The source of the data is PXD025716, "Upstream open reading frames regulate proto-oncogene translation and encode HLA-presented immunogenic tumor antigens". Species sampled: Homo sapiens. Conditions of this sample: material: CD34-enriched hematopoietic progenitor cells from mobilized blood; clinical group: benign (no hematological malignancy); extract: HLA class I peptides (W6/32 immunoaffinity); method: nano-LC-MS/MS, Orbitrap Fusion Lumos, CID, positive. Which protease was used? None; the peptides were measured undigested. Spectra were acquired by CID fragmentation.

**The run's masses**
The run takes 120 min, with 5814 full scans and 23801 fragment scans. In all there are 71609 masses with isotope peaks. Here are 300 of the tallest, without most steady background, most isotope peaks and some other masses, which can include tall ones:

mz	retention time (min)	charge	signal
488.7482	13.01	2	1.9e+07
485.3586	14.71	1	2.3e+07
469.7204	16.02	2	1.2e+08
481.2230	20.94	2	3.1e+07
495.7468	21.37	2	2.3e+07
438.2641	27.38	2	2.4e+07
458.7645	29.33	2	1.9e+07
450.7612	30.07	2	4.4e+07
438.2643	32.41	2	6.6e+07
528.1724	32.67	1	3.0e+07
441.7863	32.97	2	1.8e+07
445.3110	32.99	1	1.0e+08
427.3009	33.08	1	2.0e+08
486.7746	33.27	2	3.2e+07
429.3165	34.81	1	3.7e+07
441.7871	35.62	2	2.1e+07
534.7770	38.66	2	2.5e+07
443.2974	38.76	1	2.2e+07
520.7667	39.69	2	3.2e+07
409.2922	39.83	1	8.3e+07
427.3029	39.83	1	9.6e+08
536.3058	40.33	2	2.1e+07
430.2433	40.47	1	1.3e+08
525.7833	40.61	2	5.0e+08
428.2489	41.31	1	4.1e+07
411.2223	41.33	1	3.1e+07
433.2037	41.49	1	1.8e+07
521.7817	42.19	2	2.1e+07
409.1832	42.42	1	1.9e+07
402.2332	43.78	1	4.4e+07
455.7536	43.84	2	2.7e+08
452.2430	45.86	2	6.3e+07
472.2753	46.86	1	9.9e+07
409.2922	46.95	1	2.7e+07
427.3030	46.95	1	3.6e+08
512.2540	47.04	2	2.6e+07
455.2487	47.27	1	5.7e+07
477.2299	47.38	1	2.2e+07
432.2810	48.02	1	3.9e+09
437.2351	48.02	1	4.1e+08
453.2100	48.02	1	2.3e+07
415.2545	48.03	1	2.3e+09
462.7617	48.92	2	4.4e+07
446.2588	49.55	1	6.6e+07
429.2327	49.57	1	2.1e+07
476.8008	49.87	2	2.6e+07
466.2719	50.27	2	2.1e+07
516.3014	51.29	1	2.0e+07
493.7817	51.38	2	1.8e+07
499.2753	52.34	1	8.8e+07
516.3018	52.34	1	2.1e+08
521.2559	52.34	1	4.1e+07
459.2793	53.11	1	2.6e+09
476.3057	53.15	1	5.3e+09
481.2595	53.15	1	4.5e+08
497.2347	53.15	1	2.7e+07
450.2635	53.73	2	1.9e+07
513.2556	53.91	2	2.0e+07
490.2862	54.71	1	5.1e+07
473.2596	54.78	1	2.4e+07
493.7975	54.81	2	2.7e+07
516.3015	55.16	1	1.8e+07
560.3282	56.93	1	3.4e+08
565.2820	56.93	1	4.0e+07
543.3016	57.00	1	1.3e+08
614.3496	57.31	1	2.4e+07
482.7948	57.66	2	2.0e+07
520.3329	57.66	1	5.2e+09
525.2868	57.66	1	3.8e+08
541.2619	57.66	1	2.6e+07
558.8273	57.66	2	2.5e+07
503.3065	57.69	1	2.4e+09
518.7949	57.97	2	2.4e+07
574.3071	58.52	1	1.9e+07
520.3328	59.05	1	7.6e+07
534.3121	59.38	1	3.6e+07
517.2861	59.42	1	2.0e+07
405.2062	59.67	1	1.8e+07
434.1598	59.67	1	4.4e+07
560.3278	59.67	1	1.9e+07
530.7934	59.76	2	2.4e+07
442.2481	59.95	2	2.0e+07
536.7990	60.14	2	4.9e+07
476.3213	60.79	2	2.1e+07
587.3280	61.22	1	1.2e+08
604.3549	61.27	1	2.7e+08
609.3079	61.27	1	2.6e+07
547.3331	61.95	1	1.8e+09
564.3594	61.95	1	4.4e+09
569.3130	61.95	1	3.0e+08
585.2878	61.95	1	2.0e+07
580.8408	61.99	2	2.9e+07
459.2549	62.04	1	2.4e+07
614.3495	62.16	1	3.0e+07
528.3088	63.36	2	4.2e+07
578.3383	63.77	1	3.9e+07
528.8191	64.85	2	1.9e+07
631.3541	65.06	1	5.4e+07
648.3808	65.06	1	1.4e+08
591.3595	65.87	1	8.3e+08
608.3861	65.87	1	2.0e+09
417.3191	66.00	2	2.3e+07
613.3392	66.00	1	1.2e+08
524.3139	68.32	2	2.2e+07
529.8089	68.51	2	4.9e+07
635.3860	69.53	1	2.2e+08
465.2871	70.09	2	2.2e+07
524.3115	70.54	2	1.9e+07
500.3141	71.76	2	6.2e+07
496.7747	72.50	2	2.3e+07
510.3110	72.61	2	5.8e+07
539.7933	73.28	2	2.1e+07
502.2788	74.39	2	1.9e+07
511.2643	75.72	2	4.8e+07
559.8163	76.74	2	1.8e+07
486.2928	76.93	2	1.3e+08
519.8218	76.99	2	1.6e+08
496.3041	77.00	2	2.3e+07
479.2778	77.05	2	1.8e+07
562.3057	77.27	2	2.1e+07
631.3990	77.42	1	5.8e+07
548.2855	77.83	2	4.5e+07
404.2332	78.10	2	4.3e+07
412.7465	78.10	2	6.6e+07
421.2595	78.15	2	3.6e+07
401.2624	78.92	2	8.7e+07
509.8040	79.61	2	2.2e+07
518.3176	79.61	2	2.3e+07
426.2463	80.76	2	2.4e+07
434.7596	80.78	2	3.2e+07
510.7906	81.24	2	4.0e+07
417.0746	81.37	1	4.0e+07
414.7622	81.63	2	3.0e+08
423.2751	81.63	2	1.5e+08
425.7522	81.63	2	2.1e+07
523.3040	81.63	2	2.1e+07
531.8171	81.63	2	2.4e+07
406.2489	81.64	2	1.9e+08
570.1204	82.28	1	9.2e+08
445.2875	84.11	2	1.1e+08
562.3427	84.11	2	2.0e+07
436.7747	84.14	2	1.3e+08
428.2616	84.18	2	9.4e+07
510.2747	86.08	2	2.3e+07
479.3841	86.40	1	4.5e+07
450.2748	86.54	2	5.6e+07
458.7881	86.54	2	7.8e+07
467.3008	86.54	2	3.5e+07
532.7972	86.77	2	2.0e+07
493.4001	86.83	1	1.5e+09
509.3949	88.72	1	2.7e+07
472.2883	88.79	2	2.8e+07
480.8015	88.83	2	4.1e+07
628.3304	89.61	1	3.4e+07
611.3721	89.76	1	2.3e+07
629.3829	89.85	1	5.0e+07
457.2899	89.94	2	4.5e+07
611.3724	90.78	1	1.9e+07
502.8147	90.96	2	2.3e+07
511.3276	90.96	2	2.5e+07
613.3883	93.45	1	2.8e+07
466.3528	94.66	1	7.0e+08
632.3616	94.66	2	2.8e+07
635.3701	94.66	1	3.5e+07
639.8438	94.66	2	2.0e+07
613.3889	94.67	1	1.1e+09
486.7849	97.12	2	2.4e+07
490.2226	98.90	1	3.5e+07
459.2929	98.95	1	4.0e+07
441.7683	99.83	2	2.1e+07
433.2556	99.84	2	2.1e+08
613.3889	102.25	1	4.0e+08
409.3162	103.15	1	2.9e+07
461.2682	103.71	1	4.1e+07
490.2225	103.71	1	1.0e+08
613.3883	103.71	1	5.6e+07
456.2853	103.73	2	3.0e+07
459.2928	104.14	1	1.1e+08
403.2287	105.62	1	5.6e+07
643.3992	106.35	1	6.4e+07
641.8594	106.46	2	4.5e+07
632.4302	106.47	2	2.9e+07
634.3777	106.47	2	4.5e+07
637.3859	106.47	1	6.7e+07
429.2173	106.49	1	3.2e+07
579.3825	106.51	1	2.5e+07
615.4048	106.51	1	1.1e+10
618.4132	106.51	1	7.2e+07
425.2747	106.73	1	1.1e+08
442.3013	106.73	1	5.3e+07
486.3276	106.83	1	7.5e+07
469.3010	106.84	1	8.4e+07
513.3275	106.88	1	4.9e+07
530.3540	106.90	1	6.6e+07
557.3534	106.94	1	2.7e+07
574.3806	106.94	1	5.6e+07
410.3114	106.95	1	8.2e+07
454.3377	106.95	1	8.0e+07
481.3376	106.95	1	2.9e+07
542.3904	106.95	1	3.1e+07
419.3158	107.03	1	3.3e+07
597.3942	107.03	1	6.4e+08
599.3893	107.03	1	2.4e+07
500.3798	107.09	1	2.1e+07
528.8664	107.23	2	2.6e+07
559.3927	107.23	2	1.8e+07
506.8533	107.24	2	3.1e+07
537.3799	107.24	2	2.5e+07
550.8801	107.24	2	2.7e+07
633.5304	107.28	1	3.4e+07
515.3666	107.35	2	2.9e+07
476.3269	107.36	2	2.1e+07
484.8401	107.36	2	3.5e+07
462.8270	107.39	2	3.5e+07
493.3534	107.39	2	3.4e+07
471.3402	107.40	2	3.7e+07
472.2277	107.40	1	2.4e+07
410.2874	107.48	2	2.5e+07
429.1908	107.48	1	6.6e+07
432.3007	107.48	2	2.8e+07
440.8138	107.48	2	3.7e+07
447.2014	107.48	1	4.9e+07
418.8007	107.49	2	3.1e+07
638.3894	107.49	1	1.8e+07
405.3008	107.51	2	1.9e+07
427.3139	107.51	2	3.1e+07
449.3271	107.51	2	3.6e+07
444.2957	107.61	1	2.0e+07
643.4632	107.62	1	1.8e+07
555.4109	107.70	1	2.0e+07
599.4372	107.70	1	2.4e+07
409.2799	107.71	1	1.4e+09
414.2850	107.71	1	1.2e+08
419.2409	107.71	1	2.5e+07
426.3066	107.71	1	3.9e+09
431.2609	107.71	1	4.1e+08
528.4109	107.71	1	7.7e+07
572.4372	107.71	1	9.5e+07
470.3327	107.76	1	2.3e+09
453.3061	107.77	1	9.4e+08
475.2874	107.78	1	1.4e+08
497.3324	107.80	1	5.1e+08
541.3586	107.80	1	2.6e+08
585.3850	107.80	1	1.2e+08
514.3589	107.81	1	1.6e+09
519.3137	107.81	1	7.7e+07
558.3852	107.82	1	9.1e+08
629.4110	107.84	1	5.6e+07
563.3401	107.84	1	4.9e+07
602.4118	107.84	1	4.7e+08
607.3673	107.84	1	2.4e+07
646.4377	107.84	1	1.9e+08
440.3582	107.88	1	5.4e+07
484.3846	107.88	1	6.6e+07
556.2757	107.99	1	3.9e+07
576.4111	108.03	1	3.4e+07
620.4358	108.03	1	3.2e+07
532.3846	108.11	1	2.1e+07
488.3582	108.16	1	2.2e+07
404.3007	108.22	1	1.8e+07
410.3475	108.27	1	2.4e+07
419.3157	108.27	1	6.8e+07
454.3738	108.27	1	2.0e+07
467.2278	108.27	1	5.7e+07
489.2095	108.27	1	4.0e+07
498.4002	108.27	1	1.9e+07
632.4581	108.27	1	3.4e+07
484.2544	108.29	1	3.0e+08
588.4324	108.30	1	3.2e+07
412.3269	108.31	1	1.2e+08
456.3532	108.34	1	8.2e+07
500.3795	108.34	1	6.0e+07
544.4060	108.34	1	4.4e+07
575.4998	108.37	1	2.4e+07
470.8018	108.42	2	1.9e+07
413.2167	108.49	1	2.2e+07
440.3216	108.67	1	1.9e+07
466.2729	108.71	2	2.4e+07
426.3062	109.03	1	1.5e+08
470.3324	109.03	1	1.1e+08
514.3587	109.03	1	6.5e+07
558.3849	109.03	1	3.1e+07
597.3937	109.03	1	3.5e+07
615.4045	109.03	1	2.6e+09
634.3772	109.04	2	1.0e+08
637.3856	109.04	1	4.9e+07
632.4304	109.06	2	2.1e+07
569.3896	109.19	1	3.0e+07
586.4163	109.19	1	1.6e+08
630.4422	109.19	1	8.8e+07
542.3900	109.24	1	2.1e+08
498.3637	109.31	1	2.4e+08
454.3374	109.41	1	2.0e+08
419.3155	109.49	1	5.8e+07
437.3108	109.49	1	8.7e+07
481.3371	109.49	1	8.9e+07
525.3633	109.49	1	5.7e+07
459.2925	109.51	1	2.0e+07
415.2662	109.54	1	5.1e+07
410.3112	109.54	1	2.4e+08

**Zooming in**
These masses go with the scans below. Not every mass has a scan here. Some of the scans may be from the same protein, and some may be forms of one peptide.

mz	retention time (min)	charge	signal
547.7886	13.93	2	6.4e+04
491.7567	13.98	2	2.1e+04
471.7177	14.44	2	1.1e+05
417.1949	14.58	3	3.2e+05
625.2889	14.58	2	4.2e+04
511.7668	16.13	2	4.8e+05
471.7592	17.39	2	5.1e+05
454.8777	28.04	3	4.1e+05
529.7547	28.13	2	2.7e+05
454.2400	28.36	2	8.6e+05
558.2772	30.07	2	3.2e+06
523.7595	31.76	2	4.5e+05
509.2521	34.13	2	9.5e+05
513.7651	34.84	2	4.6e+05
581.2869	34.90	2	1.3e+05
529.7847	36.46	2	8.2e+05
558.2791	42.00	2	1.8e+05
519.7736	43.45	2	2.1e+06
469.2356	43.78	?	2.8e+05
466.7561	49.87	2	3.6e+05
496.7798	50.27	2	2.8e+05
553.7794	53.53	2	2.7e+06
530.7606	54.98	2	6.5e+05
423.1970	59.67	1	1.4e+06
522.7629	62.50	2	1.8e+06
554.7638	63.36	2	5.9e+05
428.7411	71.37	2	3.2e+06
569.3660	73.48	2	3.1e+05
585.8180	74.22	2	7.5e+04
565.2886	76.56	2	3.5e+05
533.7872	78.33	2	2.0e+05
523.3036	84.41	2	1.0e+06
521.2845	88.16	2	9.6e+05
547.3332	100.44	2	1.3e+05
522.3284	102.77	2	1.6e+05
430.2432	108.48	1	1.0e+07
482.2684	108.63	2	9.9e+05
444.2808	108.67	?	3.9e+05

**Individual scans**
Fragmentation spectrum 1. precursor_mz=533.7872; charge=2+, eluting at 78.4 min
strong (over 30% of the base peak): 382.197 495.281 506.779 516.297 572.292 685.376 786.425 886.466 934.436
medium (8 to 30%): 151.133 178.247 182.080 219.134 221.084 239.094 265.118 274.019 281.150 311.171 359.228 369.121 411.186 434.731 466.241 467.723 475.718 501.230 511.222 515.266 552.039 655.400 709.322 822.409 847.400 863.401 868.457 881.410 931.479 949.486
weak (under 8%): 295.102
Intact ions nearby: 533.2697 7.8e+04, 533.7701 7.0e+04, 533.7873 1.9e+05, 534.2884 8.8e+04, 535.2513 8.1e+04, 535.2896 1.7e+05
Candidates, best first:
* LTDEILTYV (secure)
From: Aryl hydrocarbon receptor (AHR, P35869)
Ions assigned: y2 = 281.150, y3 = 382.197, y4 = 495.281, b5 = 572.292, b6 = 685.376, b7 = 786.425, b8 = 949.486, b8-H2O = 931.479

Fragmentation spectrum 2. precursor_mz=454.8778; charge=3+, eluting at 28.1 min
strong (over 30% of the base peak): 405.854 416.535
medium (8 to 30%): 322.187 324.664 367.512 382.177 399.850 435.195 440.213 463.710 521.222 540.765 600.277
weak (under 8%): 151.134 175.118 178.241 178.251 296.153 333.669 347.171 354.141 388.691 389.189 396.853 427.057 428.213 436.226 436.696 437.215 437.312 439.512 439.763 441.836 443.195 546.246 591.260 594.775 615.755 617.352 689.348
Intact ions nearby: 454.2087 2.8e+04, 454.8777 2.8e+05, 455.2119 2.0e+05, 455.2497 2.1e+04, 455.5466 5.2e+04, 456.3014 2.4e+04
Candidates, best first:
* DRYRGDYDRF (secure)
From: Heterogeneous nuclear ribonucleoprotein U-like protein 2 (HNRNPUL2, Q1KMD3)
Ions assigned: y2 = 322.187, y3 = 437.215, y4 = 600.277, y8++ = 546.246, y9+++ = 416.535, b3 = 435.195, b4++ = 296.153, b5++ = 324.664, b6++ = 382.177, b7++ = 463.710, b8++ = 521.222

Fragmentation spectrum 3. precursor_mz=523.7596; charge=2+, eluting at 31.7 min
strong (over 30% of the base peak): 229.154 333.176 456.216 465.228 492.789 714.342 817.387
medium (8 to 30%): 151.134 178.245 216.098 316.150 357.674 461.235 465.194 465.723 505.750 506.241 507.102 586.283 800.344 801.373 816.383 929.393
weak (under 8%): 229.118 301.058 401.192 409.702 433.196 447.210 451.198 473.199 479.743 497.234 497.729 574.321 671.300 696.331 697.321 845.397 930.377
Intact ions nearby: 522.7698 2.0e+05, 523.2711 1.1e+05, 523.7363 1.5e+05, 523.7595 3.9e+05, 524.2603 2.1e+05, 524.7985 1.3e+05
Candidates, best first:
* QQSELQSQV (secure)
From: LIM and SH3 domain protein 1 (LASP1, Q14847)
Ions assigned: y3 = 333.176, y4 = 461.235, y5 = 574.321, b4 = 473.199, b5 = 586.283, b6 = 714.342, b7 = 801.373, y2-NH3 = 229.118, y3-NH3 = 316.150, b6-H2O = 696.331, b6-NH3 = 697.321

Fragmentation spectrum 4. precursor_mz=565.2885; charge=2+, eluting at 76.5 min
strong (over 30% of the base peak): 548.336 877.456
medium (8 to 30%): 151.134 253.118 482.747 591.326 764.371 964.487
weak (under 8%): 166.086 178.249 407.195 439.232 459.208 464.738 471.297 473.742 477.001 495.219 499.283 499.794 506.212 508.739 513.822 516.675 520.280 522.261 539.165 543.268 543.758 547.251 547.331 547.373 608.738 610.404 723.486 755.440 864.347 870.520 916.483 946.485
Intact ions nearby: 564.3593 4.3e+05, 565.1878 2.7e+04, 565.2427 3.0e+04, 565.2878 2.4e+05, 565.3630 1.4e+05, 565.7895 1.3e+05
Candidates, best first:
* ALERM(ox)FLSF (uncertain)
* SPFRFEISF (outside chance)
More than one sequence is compatible with the scan.
Ions assigned (first sequence): y1 = 166.086, y2 = 253.118, b6 = 764.371, b7 = 877.456, b7++ = 439.232, b8 = 964.487, b8++ = 482.747, b8-H2O = 946.485, b8-H2O++ = 473.742

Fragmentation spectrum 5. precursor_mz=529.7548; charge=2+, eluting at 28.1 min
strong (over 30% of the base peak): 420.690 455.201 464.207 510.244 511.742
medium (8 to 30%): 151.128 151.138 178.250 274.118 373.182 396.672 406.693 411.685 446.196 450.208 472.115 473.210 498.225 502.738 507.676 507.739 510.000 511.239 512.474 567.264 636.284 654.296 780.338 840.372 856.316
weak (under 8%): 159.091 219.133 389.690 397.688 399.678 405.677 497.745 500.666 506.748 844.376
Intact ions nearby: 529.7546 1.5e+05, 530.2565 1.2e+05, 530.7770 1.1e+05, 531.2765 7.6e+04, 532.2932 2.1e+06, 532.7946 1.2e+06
Candidates, best first:
* TRDHGSWSL (secure)
From: Serine/threonine-protein kinase 11-interacting protein (STK11IP, Q8N1F8)
Ions assigned: y2 = 219.133, b3 = 373.182, b4 = 510.244, b5 = 567.264, b6 = 654.296, b7 = 840.372, b7++ = 420.690, b8++ = 464.207, b6-H2O = 636.284, b7-H2O++ = 411.685, b8-H2O++ = 455.201, int SW = 274.118, immonium W = 159.091

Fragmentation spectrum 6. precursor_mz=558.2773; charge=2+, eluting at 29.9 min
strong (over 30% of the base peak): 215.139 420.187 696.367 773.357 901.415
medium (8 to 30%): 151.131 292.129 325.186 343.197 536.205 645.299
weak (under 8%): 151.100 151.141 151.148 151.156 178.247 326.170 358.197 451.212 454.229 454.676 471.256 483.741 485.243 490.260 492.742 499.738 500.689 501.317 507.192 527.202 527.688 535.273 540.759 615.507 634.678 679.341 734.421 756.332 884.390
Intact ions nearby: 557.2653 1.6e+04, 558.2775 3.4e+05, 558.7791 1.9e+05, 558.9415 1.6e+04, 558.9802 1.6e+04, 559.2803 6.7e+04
Candidates, best first:
* YQQPQQQPV (secure)
From: LIM and SH3 domain protein 1 (LASP1, Q14847)
Ions assigned: y2 = 215.139, y3 = 343.197, y4 = 471.256, y6 = 696.367, b2 = 292.129, b3 = 420.187, b5 = 645.299, b6 = 773.357, b7 = 901.415, y3-H2O = 325.186, y3-NH3 = 326.170, y4-NH3 = 454.229, y6-NH3 = 679.341, b6-NH3 = 756.332, b7-NH3 = 884.390

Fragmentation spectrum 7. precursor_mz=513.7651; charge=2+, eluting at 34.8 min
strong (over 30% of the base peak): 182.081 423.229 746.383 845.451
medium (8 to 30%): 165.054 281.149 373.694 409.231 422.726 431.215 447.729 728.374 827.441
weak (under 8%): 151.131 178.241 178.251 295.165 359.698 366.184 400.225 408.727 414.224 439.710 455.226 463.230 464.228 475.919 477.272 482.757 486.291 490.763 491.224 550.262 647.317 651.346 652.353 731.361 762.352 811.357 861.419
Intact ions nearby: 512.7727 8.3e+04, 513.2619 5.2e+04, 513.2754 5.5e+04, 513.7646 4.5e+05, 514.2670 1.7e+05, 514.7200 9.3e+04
Candidates, best first:
* VPEHSPVVY (secure)
From: Eukaryotic translation initiation factor 4 gamma 3 (EIF4G3, O43432)
Ions assigned: y1 = 182.081, y2 = 281.149, y4 = 477.272, y8++ = 464.228, b4 = 463.230, b5 = 550.262, b6 = 647.317, b7 = 746.383, b7++ = 373.694, b8 = 845.451, b8++ = 423.229, y8-H2O++ = 455.226, b7-H2O = 728.374, b8-H2O = 827.441, b8-H2O++ = 414.224

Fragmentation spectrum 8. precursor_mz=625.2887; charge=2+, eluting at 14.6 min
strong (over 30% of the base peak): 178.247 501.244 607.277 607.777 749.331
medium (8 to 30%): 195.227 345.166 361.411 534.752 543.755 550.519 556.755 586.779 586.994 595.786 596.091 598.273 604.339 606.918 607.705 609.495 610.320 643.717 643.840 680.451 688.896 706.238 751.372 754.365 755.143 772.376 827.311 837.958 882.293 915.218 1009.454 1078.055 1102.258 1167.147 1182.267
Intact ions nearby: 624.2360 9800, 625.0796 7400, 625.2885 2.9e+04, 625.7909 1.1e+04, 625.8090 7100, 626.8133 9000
Candidates, best first:
* HPQDRDRYY (probable)
From: Heterogeneous nuclear ribonucleoprotein U-like protein 2 (HNRNPUL2, Q1KMD3)
Ions assigned: y3 = 501.244, y5 = 772.376, y8++ = 556.755, b6 = 749.331, b8++ = 534.752, y5-H2O = 754.365, b3-H2O = 345.166

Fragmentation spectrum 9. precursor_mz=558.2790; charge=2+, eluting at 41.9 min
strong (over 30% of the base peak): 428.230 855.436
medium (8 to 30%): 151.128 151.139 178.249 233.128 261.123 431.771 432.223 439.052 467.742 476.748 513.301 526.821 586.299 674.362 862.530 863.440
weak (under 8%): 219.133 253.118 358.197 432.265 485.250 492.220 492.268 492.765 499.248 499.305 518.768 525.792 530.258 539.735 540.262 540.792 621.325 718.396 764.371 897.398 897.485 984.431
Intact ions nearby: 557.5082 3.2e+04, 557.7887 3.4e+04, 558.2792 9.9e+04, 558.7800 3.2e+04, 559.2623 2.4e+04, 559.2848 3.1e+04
Candidates, best first:
* YPPTAPHVAY (secure)
From: PAN2-PAN3 deadenylation complex subunit PAN3 (PAN3, Q58A45)
Ions assigned: y2 = 253.118, y5 = 586.299, y8 = 855.436, y9++ = 476.748, b2 = 261.123, b5 = 530.258, b7 = 764.371, b8 = 863.440, b8++ = 432.223, b9++ = 467.742, a2 = 233.128

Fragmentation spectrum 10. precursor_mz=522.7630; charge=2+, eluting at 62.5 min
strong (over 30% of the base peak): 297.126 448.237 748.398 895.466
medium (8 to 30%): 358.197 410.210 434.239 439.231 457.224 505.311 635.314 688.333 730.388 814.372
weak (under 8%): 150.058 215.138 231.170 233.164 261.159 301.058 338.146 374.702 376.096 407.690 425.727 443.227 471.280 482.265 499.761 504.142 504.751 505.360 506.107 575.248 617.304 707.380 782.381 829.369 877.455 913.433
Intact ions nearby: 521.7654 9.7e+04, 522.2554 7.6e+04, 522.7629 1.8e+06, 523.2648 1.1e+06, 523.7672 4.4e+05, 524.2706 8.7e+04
Candidates, best first:
* EHAPSIIFM (secure)
From: 26S proteasome regulatory subunit 8 (PSMC5, P62195)
Ions assigned: y1 = 150.058, y2 = 297.126, y3 = 410.210, y6 = 707.380, b3 = 338.146, b6 = 635.314, b7 = 748.398, b7++ = 374.702, b8 = 895.466, b8++ = 448.237, b6-H2O = 617.304, b7-H2O = 730.388, b8-H2O = 877.455, b8-H2O++ = 439.231, int IF-CO = 233.164, int IF = 261.159

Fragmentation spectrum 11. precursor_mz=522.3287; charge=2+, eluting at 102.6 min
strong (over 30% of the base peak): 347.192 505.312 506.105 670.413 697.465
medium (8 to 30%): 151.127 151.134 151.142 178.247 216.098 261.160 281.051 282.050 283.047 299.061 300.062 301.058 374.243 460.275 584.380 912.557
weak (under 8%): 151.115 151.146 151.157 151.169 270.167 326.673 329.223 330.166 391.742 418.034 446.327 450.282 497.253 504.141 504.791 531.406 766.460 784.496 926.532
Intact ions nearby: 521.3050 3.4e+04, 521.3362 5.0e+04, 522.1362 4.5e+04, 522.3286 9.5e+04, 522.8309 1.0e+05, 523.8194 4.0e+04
Candidates, best first:
* FLLPILSQI (secure)
From: ATP-dependent RNA helicase DDX3X (DDX3X, O00571) (or a close relative)
Ions assigned: y3 = 347.192, y4 = 460.275, y6 = 670.413, b2 = 261.160, b3 = 374.243, b5 = 584.380, b6 = 697.465, b7 = 784.496, b8 = 912.557, y3-NH3 = 330.166, int SQ = 216.098

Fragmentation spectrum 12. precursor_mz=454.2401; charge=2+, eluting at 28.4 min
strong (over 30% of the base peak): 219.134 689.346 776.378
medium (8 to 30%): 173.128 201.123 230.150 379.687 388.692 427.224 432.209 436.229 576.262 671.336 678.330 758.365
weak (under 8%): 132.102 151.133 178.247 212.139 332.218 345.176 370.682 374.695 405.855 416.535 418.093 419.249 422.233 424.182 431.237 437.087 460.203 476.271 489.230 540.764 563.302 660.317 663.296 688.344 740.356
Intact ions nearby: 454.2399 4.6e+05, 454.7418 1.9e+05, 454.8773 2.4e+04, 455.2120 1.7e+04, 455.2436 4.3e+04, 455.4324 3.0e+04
Candidates, best first:
* TKDSGSISL (secure)
From: STE20-like serine/threonine-protein kinase (SLK, Q9H2G2)
Ions assigned: y1 = 132.102, y2 = 219.134, y3 = 332.218, y4 = 419.249, y5 = 476.271, y6 = 563.302, y7 = 678.330, b2 = 230.150, b3 = 345.176, b4 = 432.209, b5 = 489.230, b6 = 576.262, b7 = 689.346, b8 = 776.378, b8++ = 388.692, y2-H2O = 201.123, y7-H2O = 660.317, b2-H2O = 212.139, b7-H2O = 671.336, b8-H2O = 758.365, b8-H2O++ = 379.687

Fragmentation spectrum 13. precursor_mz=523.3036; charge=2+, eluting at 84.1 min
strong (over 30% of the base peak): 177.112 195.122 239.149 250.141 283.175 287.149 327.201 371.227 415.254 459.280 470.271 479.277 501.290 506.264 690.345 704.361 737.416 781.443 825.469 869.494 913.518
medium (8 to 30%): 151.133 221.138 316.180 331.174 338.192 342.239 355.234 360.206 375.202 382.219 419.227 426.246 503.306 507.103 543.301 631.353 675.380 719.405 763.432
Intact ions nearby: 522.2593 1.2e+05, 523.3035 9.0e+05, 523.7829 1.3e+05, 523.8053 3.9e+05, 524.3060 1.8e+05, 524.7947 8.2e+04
Candidates, best first: none found

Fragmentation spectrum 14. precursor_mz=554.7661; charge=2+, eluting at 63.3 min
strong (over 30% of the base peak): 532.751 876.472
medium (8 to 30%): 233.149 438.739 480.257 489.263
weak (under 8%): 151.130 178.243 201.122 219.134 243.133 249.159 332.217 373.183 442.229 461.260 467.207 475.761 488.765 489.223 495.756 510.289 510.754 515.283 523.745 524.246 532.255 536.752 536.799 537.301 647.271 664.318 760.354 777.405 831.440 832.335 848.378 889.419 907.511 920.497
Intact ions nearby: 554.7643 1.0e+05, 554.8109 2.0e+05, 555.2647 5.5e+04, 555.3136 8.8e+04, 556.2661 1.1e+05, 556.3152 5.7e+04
Candidates, best first: no peptide assigned

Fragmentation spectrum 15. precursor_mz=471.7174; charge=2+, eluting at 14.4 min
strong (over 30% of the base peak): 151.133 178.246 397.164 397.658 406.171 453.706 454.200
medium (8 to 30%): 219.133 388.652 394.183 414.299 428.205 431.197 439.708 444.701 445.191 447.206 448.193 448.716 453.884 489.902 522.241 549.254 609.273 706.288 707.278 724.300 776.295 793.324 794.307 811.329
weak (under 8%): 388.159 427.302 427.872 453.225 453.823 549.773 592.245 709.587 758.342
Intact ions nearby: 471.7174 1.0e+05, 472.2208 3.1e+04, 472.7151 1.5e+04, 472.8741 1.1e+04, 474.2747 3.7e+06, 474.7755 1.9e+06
Candidates, best first:
* QHQAGSDSL (secure)
From: CCR4-NOT transcription complex subunit 7 (CNOT7, Q9UIV1) (or a close relative)
Ions assigned: y2 = 219.133, y6 = 549.254, b3 = 394.183, b5 = 522.241, b6 = 609.273, b7 = 724.300, b8 = 811.329, b8++ = 406.171, b4-H2O = 447.206, b4-NH3 = 448.193, b6-NH3 = 592.245, b7-H2O = 706.288, b7-NH3 = 707.278, b8-H2O = 793.324, b8-NH3 = 794.307, b8-H2O++ = 397.164, b8-NH3++ = 397.658

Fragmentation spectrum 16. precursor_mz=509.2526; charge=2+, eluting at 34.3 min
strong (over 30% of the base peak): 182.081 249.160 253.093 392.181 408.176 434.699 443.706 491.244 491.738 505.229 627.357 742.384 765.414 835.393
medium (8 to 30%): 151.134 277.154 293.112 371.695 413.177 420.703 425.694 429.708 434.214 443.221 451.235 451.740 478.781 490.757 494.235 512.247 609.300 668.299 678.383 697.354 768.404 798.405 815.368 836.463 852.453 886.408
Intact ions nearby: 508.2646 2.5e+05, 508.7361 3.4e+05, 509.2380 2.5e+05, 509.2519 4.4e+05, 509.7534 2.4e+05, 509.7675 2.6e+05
Candidates, best first:
* DHSKAEFAL (secure)
From: Prolyl 3-hydroxylase OGFOD1 (OGFOD1, Q8N543)
Ions assigned: y6 = 678.383, y7 = 765.414, y8++ = 451.740, b2 = 253.093, b6 = 668.299, b7 = 815.368, b8 = 886.408, b8++ = 443.706, b8-H2O++ = 434.699

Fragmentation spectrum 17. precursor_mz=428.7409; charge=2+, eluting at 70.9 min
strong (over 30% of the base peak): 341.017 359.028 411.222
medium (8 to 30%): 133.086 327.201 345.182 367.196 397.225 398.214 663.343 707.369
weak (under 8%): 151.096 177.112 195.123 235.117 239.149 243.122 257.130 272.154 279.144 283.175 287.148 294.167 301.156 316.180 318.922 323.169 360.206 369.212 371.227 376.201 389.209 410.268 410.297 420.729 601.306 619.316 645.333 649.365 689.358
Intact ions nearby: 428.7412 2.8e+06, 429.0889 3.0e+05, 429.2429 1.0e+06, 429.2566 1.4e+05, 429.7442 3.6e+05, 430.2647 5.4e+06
Candidates, best first: not identified

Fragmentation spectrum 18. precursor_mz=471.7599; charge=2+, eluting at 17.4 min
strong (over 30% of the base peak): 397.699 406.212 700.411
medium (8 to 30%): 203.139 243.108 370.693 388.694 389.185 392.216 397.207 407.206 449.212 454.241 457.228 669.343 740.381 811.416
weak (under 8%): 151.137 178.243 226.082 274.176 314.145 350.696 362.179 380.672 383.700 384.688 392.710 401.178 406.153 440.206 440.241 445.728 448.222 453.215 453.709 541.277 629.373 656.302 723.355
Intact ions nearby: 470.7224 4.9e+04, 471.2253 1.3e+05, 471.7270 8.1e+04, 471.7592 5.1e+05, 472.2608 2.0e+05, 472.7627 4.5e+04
Candidates, best first:
* NQARAQAAL (secure)
From: Polypyrimidine tract-binding protein 3 (PTBP3, O95758) (or a close relative)
Ions assigned: y2 = 203.139, y3 = 274.176, y6 = 629.373, y7 = 700.411, b2 = 243.108, b3 = 314.145, b6 = 669.343, b7 = 740.381, b7++ = 370.693, b8 = 811.416, b8++ = 406.212, b2-NH3 = 226.082, b7-NH3 = 723.355, b7-NH3++ = 362.179, b8-H2O++ = 397.207, b8-NH3++ = 397.699

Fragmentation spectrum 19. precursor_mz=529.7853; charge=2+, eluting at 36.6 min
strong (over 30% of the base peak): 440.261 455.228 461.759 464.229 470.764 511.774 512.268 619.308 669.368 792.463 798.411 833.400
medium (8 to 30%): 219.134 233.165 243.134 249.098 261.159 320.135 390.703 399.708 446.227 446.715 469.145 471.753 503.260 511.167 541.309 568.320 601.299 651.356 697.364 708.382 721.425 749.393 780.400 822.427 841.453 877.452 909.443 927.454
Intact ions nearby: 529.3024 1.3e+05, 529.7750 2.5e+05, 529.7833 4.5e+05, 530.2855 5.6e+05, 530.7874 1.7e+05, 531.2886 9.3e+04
Candidates, best first:
* EHAKFLNSL (secure)
From: Protein MCM10 homolog (MCM10, Q7L590)
Ions assigned: y2 = 219.134, y6 = 721.425, y7 = 792.463, b8 = 927.454, b8++ = 464.229, b2-H2O = 249.098, b3-H2O = 320.135, b6-H2O = 708.382, b7-H2O = 822.427, b8-H2O = 909.443, b8-H2O++ = 455.228

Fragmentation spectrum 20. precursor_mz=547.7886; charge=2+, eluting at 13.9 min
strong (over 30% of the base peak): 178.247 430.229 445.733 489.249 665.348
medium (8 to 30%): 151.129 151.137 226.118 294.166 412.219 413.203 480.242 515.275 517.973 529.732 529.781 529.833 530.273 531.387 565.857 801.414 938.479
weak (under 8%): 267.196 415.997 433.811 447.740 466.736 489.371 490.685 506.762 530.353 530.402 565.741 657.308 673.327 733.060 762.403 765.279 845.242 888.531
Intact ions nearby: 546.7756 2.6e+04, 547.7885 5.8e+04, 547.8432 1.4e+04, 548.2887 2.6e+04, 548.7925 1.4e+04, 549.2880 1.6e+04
Candidates, best first:
* HRVSGQPQSV (secure)
From: ADP-ribosylation factor GTPase-activating protein 1 (ARFGAP1, Q8N6T3)
Ions assigned: y4 = 430.229, y8 = 801.414, b2 = 294.166, b6 = 665.348, b7 = 762.403, b8++ = 445.733, b9++ = 489.249, y4-H2O = 412.219, y4-NH3 = 413.203, b9-H2O++ = 480.242, int QP = 226.118

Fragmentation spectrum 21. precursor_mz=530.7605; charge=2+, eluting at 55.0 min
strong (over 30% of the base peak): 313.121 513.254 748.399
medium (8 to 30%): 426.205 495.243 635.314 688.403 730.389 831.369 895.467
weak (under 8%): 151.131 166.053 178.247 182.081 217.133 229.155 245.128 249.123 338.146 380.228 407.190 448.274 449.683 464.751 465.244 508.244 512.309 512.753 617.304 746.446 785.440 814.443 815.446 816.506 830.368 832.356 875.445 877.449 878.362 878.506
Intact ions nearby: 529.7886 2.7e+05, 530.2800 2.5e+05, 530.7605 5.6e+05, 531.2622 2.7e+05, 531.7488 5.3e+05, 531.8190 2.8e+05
Against scan 10, the neutral mass is about 15.99 Da heavier. The peaks in common include scan 10's b3, b6, b7 and b8. Moved by the same mass: that scan's y1 to 166.053, y2 to 313.121, y3 to 426.205.
Candidates, best first:
* EHAPSIIFM(ox) (secure)
From: 26S proteasome regulatory subunit 8 (PSMC5, P62195)
Ions assigned: y1 = 166.053, y2 = 313.121, y3 = 426.205, b3 = 338.146, b6 = 635.314, b7 = 748.399, b8 = 895.467, y2-CH4SO = 249.123, b6-H2O = 617.304, b7-H2O = 730.389, b8-H2O = 877.449

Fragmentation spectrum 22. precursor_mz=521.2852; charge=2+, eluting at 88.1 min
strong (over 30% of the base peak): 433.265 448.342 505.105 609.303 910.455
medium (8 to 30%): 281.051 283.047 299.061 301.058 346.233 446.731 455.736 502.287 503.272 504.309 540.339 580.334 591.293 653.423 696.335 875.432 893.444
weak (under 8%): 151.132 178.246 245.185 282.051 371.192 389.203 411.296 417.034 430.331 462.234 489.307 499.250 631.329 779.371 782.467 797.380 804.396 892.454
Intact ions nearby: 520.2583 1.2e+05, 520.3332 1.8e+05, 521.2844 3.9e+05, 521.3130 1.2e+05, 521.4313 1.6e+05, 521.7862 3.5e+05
Candidates, best first:
* FLNSFSTLL (secure)
From: Guanylate cyclase soluble subunit alpha-1 (GUCY1A1, Q02108)
Ions assigned: y2 = 245.185, y3 = 346.233, y4 = 433.265, y5 = 580.334, b4 = 462.234, b5 = 609.303, b6 = 696.335, b7 = 797.380, b5-H2O = 591.293, b7-H2O = 779.371, b8-H2O = 892.454, b8-NH3 = 893.444
Likely interfering peptide: ILLAELEQL (2+, m/z 521.31): y3 = 389.203, b4 = 411.296, y4 = 502.287, b5 = 540.339, y5 = 631.329, b6 = 653.423, b7 = 782.467

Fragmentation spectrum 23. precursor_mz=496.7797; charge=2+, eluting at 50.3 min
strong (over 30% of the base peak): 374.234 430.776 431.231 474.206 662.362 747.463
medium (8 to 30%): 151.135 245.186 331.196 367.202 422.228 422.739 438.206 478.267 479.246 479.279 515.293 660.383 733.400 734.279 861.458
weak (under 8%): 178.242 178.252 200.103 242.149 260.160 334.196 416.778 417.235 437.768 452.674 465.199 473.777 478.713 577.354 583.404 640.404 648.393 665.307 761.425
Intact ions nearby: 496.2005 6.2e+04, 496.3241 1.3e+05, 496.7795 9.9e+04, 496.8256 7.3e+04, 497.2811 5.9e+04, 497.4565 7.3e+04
Candidates, best first:
* SRSALFAQL (secure)
From: Adenylyl cyclase-associated protein 2 (CAP2, P40123)
Ions assigned: y2 = 260.160, y3 = 331.196, y4 = 478.267, b5 = 515.293, b6 = 662.362, b7 = 733.400, b7++ = 367.202, b8 = 861.458, b8++ = 431.231, y2-H2O = 242.149, b8-H2O++ = 422.228

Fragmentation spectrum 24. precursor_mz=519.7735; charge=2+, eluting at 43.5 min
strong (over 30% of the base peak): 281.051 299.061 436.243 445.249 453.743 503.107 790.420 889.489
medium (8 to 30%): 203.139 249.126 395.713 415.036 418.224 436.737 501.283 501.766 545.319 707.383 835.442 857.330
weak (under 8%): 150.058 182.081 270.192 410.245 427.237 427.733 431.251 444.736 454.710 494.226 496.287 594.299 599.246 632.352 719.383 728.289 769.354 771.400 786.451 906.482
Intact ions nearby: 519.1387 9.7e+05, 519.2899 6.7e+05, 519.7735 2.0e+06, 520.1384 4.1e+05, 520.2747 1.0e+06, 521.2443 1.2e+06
Candidates, best first:
* LRFQSSAVM (secure)
From: Histone H3.2 (H3C15, Q71DI3) (or a close relative)
Ions assigned: y1 = 150.058, y2 = 249.126, y5 = 494.226, y7 = 769.354, b2 = 270.192, b4 = 545.319, b5 = 632.352, b6 = 719.383, b7 = 790.420, b7++ = 395.713, b8 = 889.489, b8++ = 445.249, b8-H2O++ = 436.243, b8-NH3++ = 436.737

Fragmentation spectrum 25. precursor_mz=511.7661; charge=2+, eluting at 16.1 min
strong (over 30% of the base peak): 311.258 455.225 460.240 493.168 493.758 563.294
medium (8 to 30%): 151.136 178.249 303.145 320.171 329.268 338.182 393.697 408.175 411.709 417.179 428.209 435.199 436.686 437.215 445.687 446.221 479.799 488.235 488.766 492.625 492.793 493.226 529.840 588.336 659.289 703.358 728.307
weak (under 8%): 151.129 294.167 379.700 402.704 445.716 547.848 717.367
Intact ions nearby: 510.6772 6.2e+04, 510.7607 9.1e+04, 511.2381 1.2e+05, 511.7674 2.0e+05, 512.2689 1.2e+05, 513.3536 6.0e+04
Candidates, best first:
* YRDKPGSSL (secure)
From: SHC SH2 domain-binding protein 1 (SHCBP1, Q8NEM2)
Ions assigned: y5 = 460.240, y6 = 588.336, y7 = 703.358, b2 = 320.171, b3 = 435.199, b4 = 563.294, b6 = 717.367, b7++ = 402.704, b8++ = 446.221, b2-NH3 = 303.145, b7-H2O++ = 393.697, b8-H2O++ = 437.215

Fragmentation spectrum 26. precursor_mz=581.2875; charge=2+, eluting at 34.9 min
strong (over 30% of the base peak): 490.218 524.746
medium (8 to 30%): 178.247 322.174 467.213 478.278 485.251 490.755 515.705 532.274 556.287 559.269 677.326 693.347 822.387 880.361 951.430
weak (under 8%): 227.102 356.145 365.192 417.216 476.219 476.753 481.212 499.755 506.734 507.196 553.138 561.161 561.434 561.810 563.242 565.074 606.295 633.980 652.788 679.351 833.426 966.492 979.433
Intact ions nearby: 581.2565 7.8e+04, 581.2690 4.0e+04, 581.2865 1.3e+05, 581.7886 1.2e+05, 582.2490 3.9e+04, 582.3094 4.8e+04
Candidates, best first:
* LPEEHARFY (secure)
From: Protein kinase C iota type (PRKCI, P41743) (or a close relative)
Ions assigned: y3 = 485.251, y4 = 556.287, y5 = 693.347, y6 = 822.387, y7 = 951.430, y7++ = 476.219, y8++ = 524.746, b6 = 677.326, b7 = 833.426, b7++ = 417.216, b8++ = 490.755, y7-H2O++ = 467.213, b3-H2O = 322.174, int PE = 227.102, int PEE = 356.145

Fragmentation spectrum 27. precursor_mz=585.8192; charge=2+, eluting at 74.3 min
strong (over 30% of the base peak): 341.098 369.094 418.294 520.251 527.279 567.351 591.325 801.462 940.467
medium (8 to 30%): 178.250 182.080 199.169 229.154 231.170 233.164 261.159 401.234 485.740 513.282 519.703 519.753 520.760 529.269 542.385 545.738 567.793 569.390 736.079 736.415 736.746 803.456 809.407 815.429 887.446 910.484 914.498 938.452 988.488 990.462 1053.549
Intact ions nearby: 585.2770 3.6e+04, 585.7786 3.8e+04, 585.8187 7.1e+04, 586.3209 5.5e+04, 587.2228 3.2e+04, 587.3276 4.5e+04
Candidates, best first:
* FLWQHVELV (favoured)
* FIWSRYSLV (outside chance)
More than one sequence is compatible with the scan.
From: Nonsense-mediated mRNA decay factor SMG8 (SMG8, Q8ND04), if the peptide is right
Ions assigned (first sequence): y2 = 231.170, y7 = 910.484, b2 = 261.159, b7 = 940.467, b8 = 1053.549, b8++ = 527.279, a2 = 233.164

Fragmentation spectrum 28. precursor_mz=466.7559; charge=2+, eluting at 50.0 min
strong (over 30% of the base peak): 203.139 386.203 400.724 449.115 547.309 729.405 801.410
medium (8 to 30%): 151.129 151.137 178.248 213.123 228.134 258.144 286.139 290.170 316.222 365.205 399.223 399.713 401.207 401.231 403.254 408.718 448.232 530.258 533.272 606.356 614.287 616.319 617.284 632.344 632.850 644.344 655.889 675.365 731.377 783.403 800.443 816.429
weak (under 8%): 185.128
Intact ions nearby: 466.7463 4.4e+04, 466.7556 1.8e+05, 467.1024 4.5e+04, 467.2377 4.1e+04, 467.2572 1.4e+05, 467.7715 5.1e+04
Candidates, best first:
* SAVQSGSLAL (secure)
From: Polypyrimidine tract-binding protein 3 (PTBP3, O95758)
Ions assigned: y2 = 203.139, y3 = 316.222, y4 = 403.254, y6 = 547.309, y7 = 675.365, b3 = 258.144, b4 = 386.203, b6 = 530.258, b7 = 617.284, b9 = 801.410, y2-H2O = 185.128, b9-H2O = 783.403

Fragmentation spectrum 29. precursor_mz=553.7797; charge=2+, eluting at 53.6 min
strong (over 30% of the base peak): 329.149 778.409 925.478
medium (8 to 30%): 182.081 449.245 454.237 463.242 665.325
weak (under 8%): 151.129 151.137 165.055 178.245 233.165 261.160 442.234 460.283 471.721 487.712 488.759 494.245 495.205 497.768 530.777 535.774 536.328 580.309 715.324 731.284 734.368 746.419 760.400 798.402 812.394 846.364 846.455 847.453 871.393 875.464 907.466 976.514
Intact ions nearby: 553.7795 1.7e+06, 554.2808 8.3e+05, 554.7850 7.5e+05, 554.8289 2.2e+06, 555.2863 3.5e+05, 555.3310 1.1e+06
Candidates, best first:
* TPHSEIIFY (probable)
From: Set1/Ash2 histone methyltransferase complex subunit ASH2 (ASH2L, Q9UBL3)
Ions assigned: y1 = 182.081, y2 = 329.149, y3 = 442.234, b6 = 665.325, b7 = 778.409, b8 = 925.478, b8++ = 463.242, y8-H2O++ = 494.245, b7-H2O = 760.400, b8-H2O = 907.466, b8-H2O++ = 454.237
Likely interfering peptide: FLIRESETL (2+, m/z 554.31): b2 = 261.160, y6 = 734.368, b6 = 746.419, y7 = 847.453, b7 = 875.464, b8 = 976.514

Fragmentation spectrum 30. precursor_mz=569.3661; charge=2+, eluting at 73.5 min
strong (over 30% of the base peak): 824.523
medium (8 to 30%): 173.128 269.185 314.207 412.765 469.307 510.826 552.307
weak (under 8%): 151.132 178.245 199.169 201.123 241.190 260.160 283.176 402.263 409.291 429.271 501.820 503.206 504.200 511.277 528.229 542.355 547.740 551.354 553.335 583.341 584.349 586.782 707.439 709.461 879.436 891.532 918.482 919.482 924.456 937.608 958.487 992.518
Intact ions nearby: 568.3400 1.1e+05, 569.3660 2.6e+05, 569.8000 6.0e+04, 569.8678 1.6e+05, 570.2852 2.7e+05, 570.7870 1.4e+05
Candidates, best first:
* SLLPGKLPTLV (secure)
From: WASH complex subunit 2A (WASHC2A, Q641Q2)
Ions assigned: y4 = 429.271, y5 = 542.355, y8 = 824.523, y8++ = 412.765, y9 = 937.608, y9++ = 469.307, b2 = 201.123, b3 = 314.207, b7 = 709.461, b10++ = 510.826, b10-H2O++ = 501.820, a2 = 173.128, int PGK = 283.176

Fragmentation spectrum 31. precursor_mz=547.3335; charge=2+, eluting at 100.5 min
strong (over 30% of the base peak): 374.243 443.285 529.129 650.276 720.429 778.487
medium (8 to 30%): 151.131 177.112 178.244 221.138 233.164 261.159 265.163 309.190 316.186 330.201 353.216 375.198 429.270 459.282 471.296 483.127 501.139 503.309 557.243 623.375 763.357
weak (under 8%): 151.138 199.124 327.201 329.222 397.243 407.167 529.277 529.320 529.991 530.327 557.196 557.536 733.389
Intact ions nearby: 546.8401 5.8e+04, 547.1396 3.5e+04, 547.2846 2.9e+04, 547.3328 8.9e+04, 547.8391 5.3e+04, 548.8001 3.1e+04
Candidates, best first:
* FLLPPPLPSL (probable)
From: Protein SERAC1 (SERAC1, Q96JX3)
Ions assigned: y3 = 316.186, y4 = 429.270, y6 = 623.375, y7 = 720.429, b2 = 261.159, b3 = 374.243, b4 = 471.296, b7 = 778.487, a2 = 233.164

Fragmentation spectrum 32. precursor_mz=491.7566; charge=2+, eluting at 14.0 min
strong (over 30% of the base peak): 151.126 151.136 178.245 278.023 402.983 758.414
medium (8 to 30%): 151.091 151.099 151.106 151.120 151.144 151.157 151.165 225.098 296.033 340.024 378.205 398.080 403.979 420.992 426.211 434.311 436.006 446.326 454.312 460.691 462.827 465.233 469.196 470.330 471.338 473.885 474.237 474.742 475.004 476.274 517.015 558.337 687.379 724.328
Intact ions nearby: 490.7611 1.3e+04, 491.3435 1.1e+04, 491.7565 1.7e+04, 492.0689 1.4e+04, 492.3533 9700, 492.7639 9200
Candidates, best first:
* SHAEAARQL (secure)
From: t-SNARE domain-containing protein 1 (TSNARE1, Q96NA8)
Ions assigned: y5 = 558.337, y6 = 687.379, y7 = 758.414, b2 = 225.098, b8++ = 426.211

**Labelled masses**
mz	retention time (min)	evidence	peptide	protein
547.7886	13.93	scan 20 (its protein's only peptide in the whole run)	HRVSGQPQSV	ARFGAP1 (rests on one peptide)
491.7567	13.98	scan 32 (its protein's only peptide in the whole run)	SHAEAARQL	TSNARE1 (rests on one peptide)
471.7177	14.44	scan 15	QHQAGSDSL	CNOT7 (or a close relative)
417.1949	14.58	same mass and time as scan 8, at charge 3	HPQDRDRYY	HNRNPUL2
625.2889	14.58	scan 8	HPQDRDRYY	HNRNPUL2
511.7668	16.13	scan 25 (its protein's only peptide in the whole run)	YRDKPGSSL	SHCBP1 (rests on one peptide)
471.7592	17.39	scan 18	NQARAQAAL	PTBP3 (or a close relative)
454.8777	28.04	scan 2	DRYRGDYDRF	HNRNPUL2
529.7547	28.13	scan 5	TRDHGSWSL	STK11IP
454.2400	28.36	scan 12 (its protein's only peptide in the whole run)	TKDSGSISL	SLK (rests on one peptide)
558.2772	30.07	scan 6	YQQPQQQPV	LASP1
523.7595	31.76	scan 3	QQSELQSQV	LASP1
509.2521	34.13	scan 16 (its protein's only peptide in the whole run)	DHSKAEFAL	OGFOD1 (rests on one peptide)
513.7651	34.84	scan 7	VPEHSPVVY	EIF4G3
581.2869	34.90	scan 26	LPEEHARFY	PRKCI (or a close relative)
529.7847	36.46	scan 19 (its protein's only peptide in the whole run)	EHAKFLNSL	MCM10 (rests on one peptide)
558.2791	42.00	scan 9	YPPTAPHVAY	PAN3
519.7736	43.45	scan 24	LRFQSSAVM	H3C15 (or a close relative)
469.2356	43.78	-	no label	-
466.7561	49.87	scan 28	SAVQSGSLAL	PTBP3
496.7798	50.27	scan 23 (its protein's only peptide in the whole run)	SRSALFAQL	CAP2 (rests on one peptide)
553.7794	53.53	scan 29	TPHSEIIFY	ASH2L
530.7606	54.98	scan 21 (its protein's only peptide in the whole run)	EHAPSIIFM(ox)	PSMC5 (rests on one peptide)
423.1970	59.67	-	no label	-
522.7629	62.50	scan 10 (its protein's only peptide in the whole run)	EHAPSIIFM	PSMC5 (rests on one peptide)
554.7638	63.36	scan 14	no label	-
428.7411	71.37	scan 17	probably a PEG-type polymer or detergent, in a series with steps of C2H4O	-
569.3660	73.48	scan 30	SLLPGKLPTLV	WASHC2A
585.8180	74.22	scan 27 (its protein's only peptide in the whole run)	FLWQHVELV (uncertain)	SMG8, if the peptide is right (rests on one peptide)
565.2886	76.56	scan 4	ALERM(ox)FLSF (uncertain)	-
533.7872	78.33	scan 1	LTDEILTYV	AHR
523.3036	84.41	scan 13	no label	-
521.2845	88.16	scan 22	FLNSFSTLL	GUCY1A1
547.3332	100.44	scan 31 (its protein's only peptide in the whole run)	FLLPPPLPSL	SERAC1 (rests on one peptide)
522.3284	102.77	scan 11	FLLPILSQI	DDX3X (or a close relative)
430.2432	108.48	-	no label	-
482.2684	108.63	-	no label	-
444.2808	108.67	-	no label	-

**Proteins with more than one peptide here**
- Scans 2 and 8: 2 peptides of Heterogeneous nuclear ribonucleoprotein U-like protein 2 (HNRNPUL2, Q1KMD3). These scans cover residues 692-701 and 729-737 of its 747 residues.
- Scans 3 and 6: 2 peptides of LIM and SH3 domain protein 1 (LASP1, Q14847). These scans cover residues 76-84 and 171-179 of its 261 residues.
- Scans 18 and 28: 2 peptides of Polypyrimidine tract-binding protein 3 (PTBP3, O95758). These scans cover residues 143-151 and 155-164 of its 552 residues. 1 of the peptides could also come from a close relative.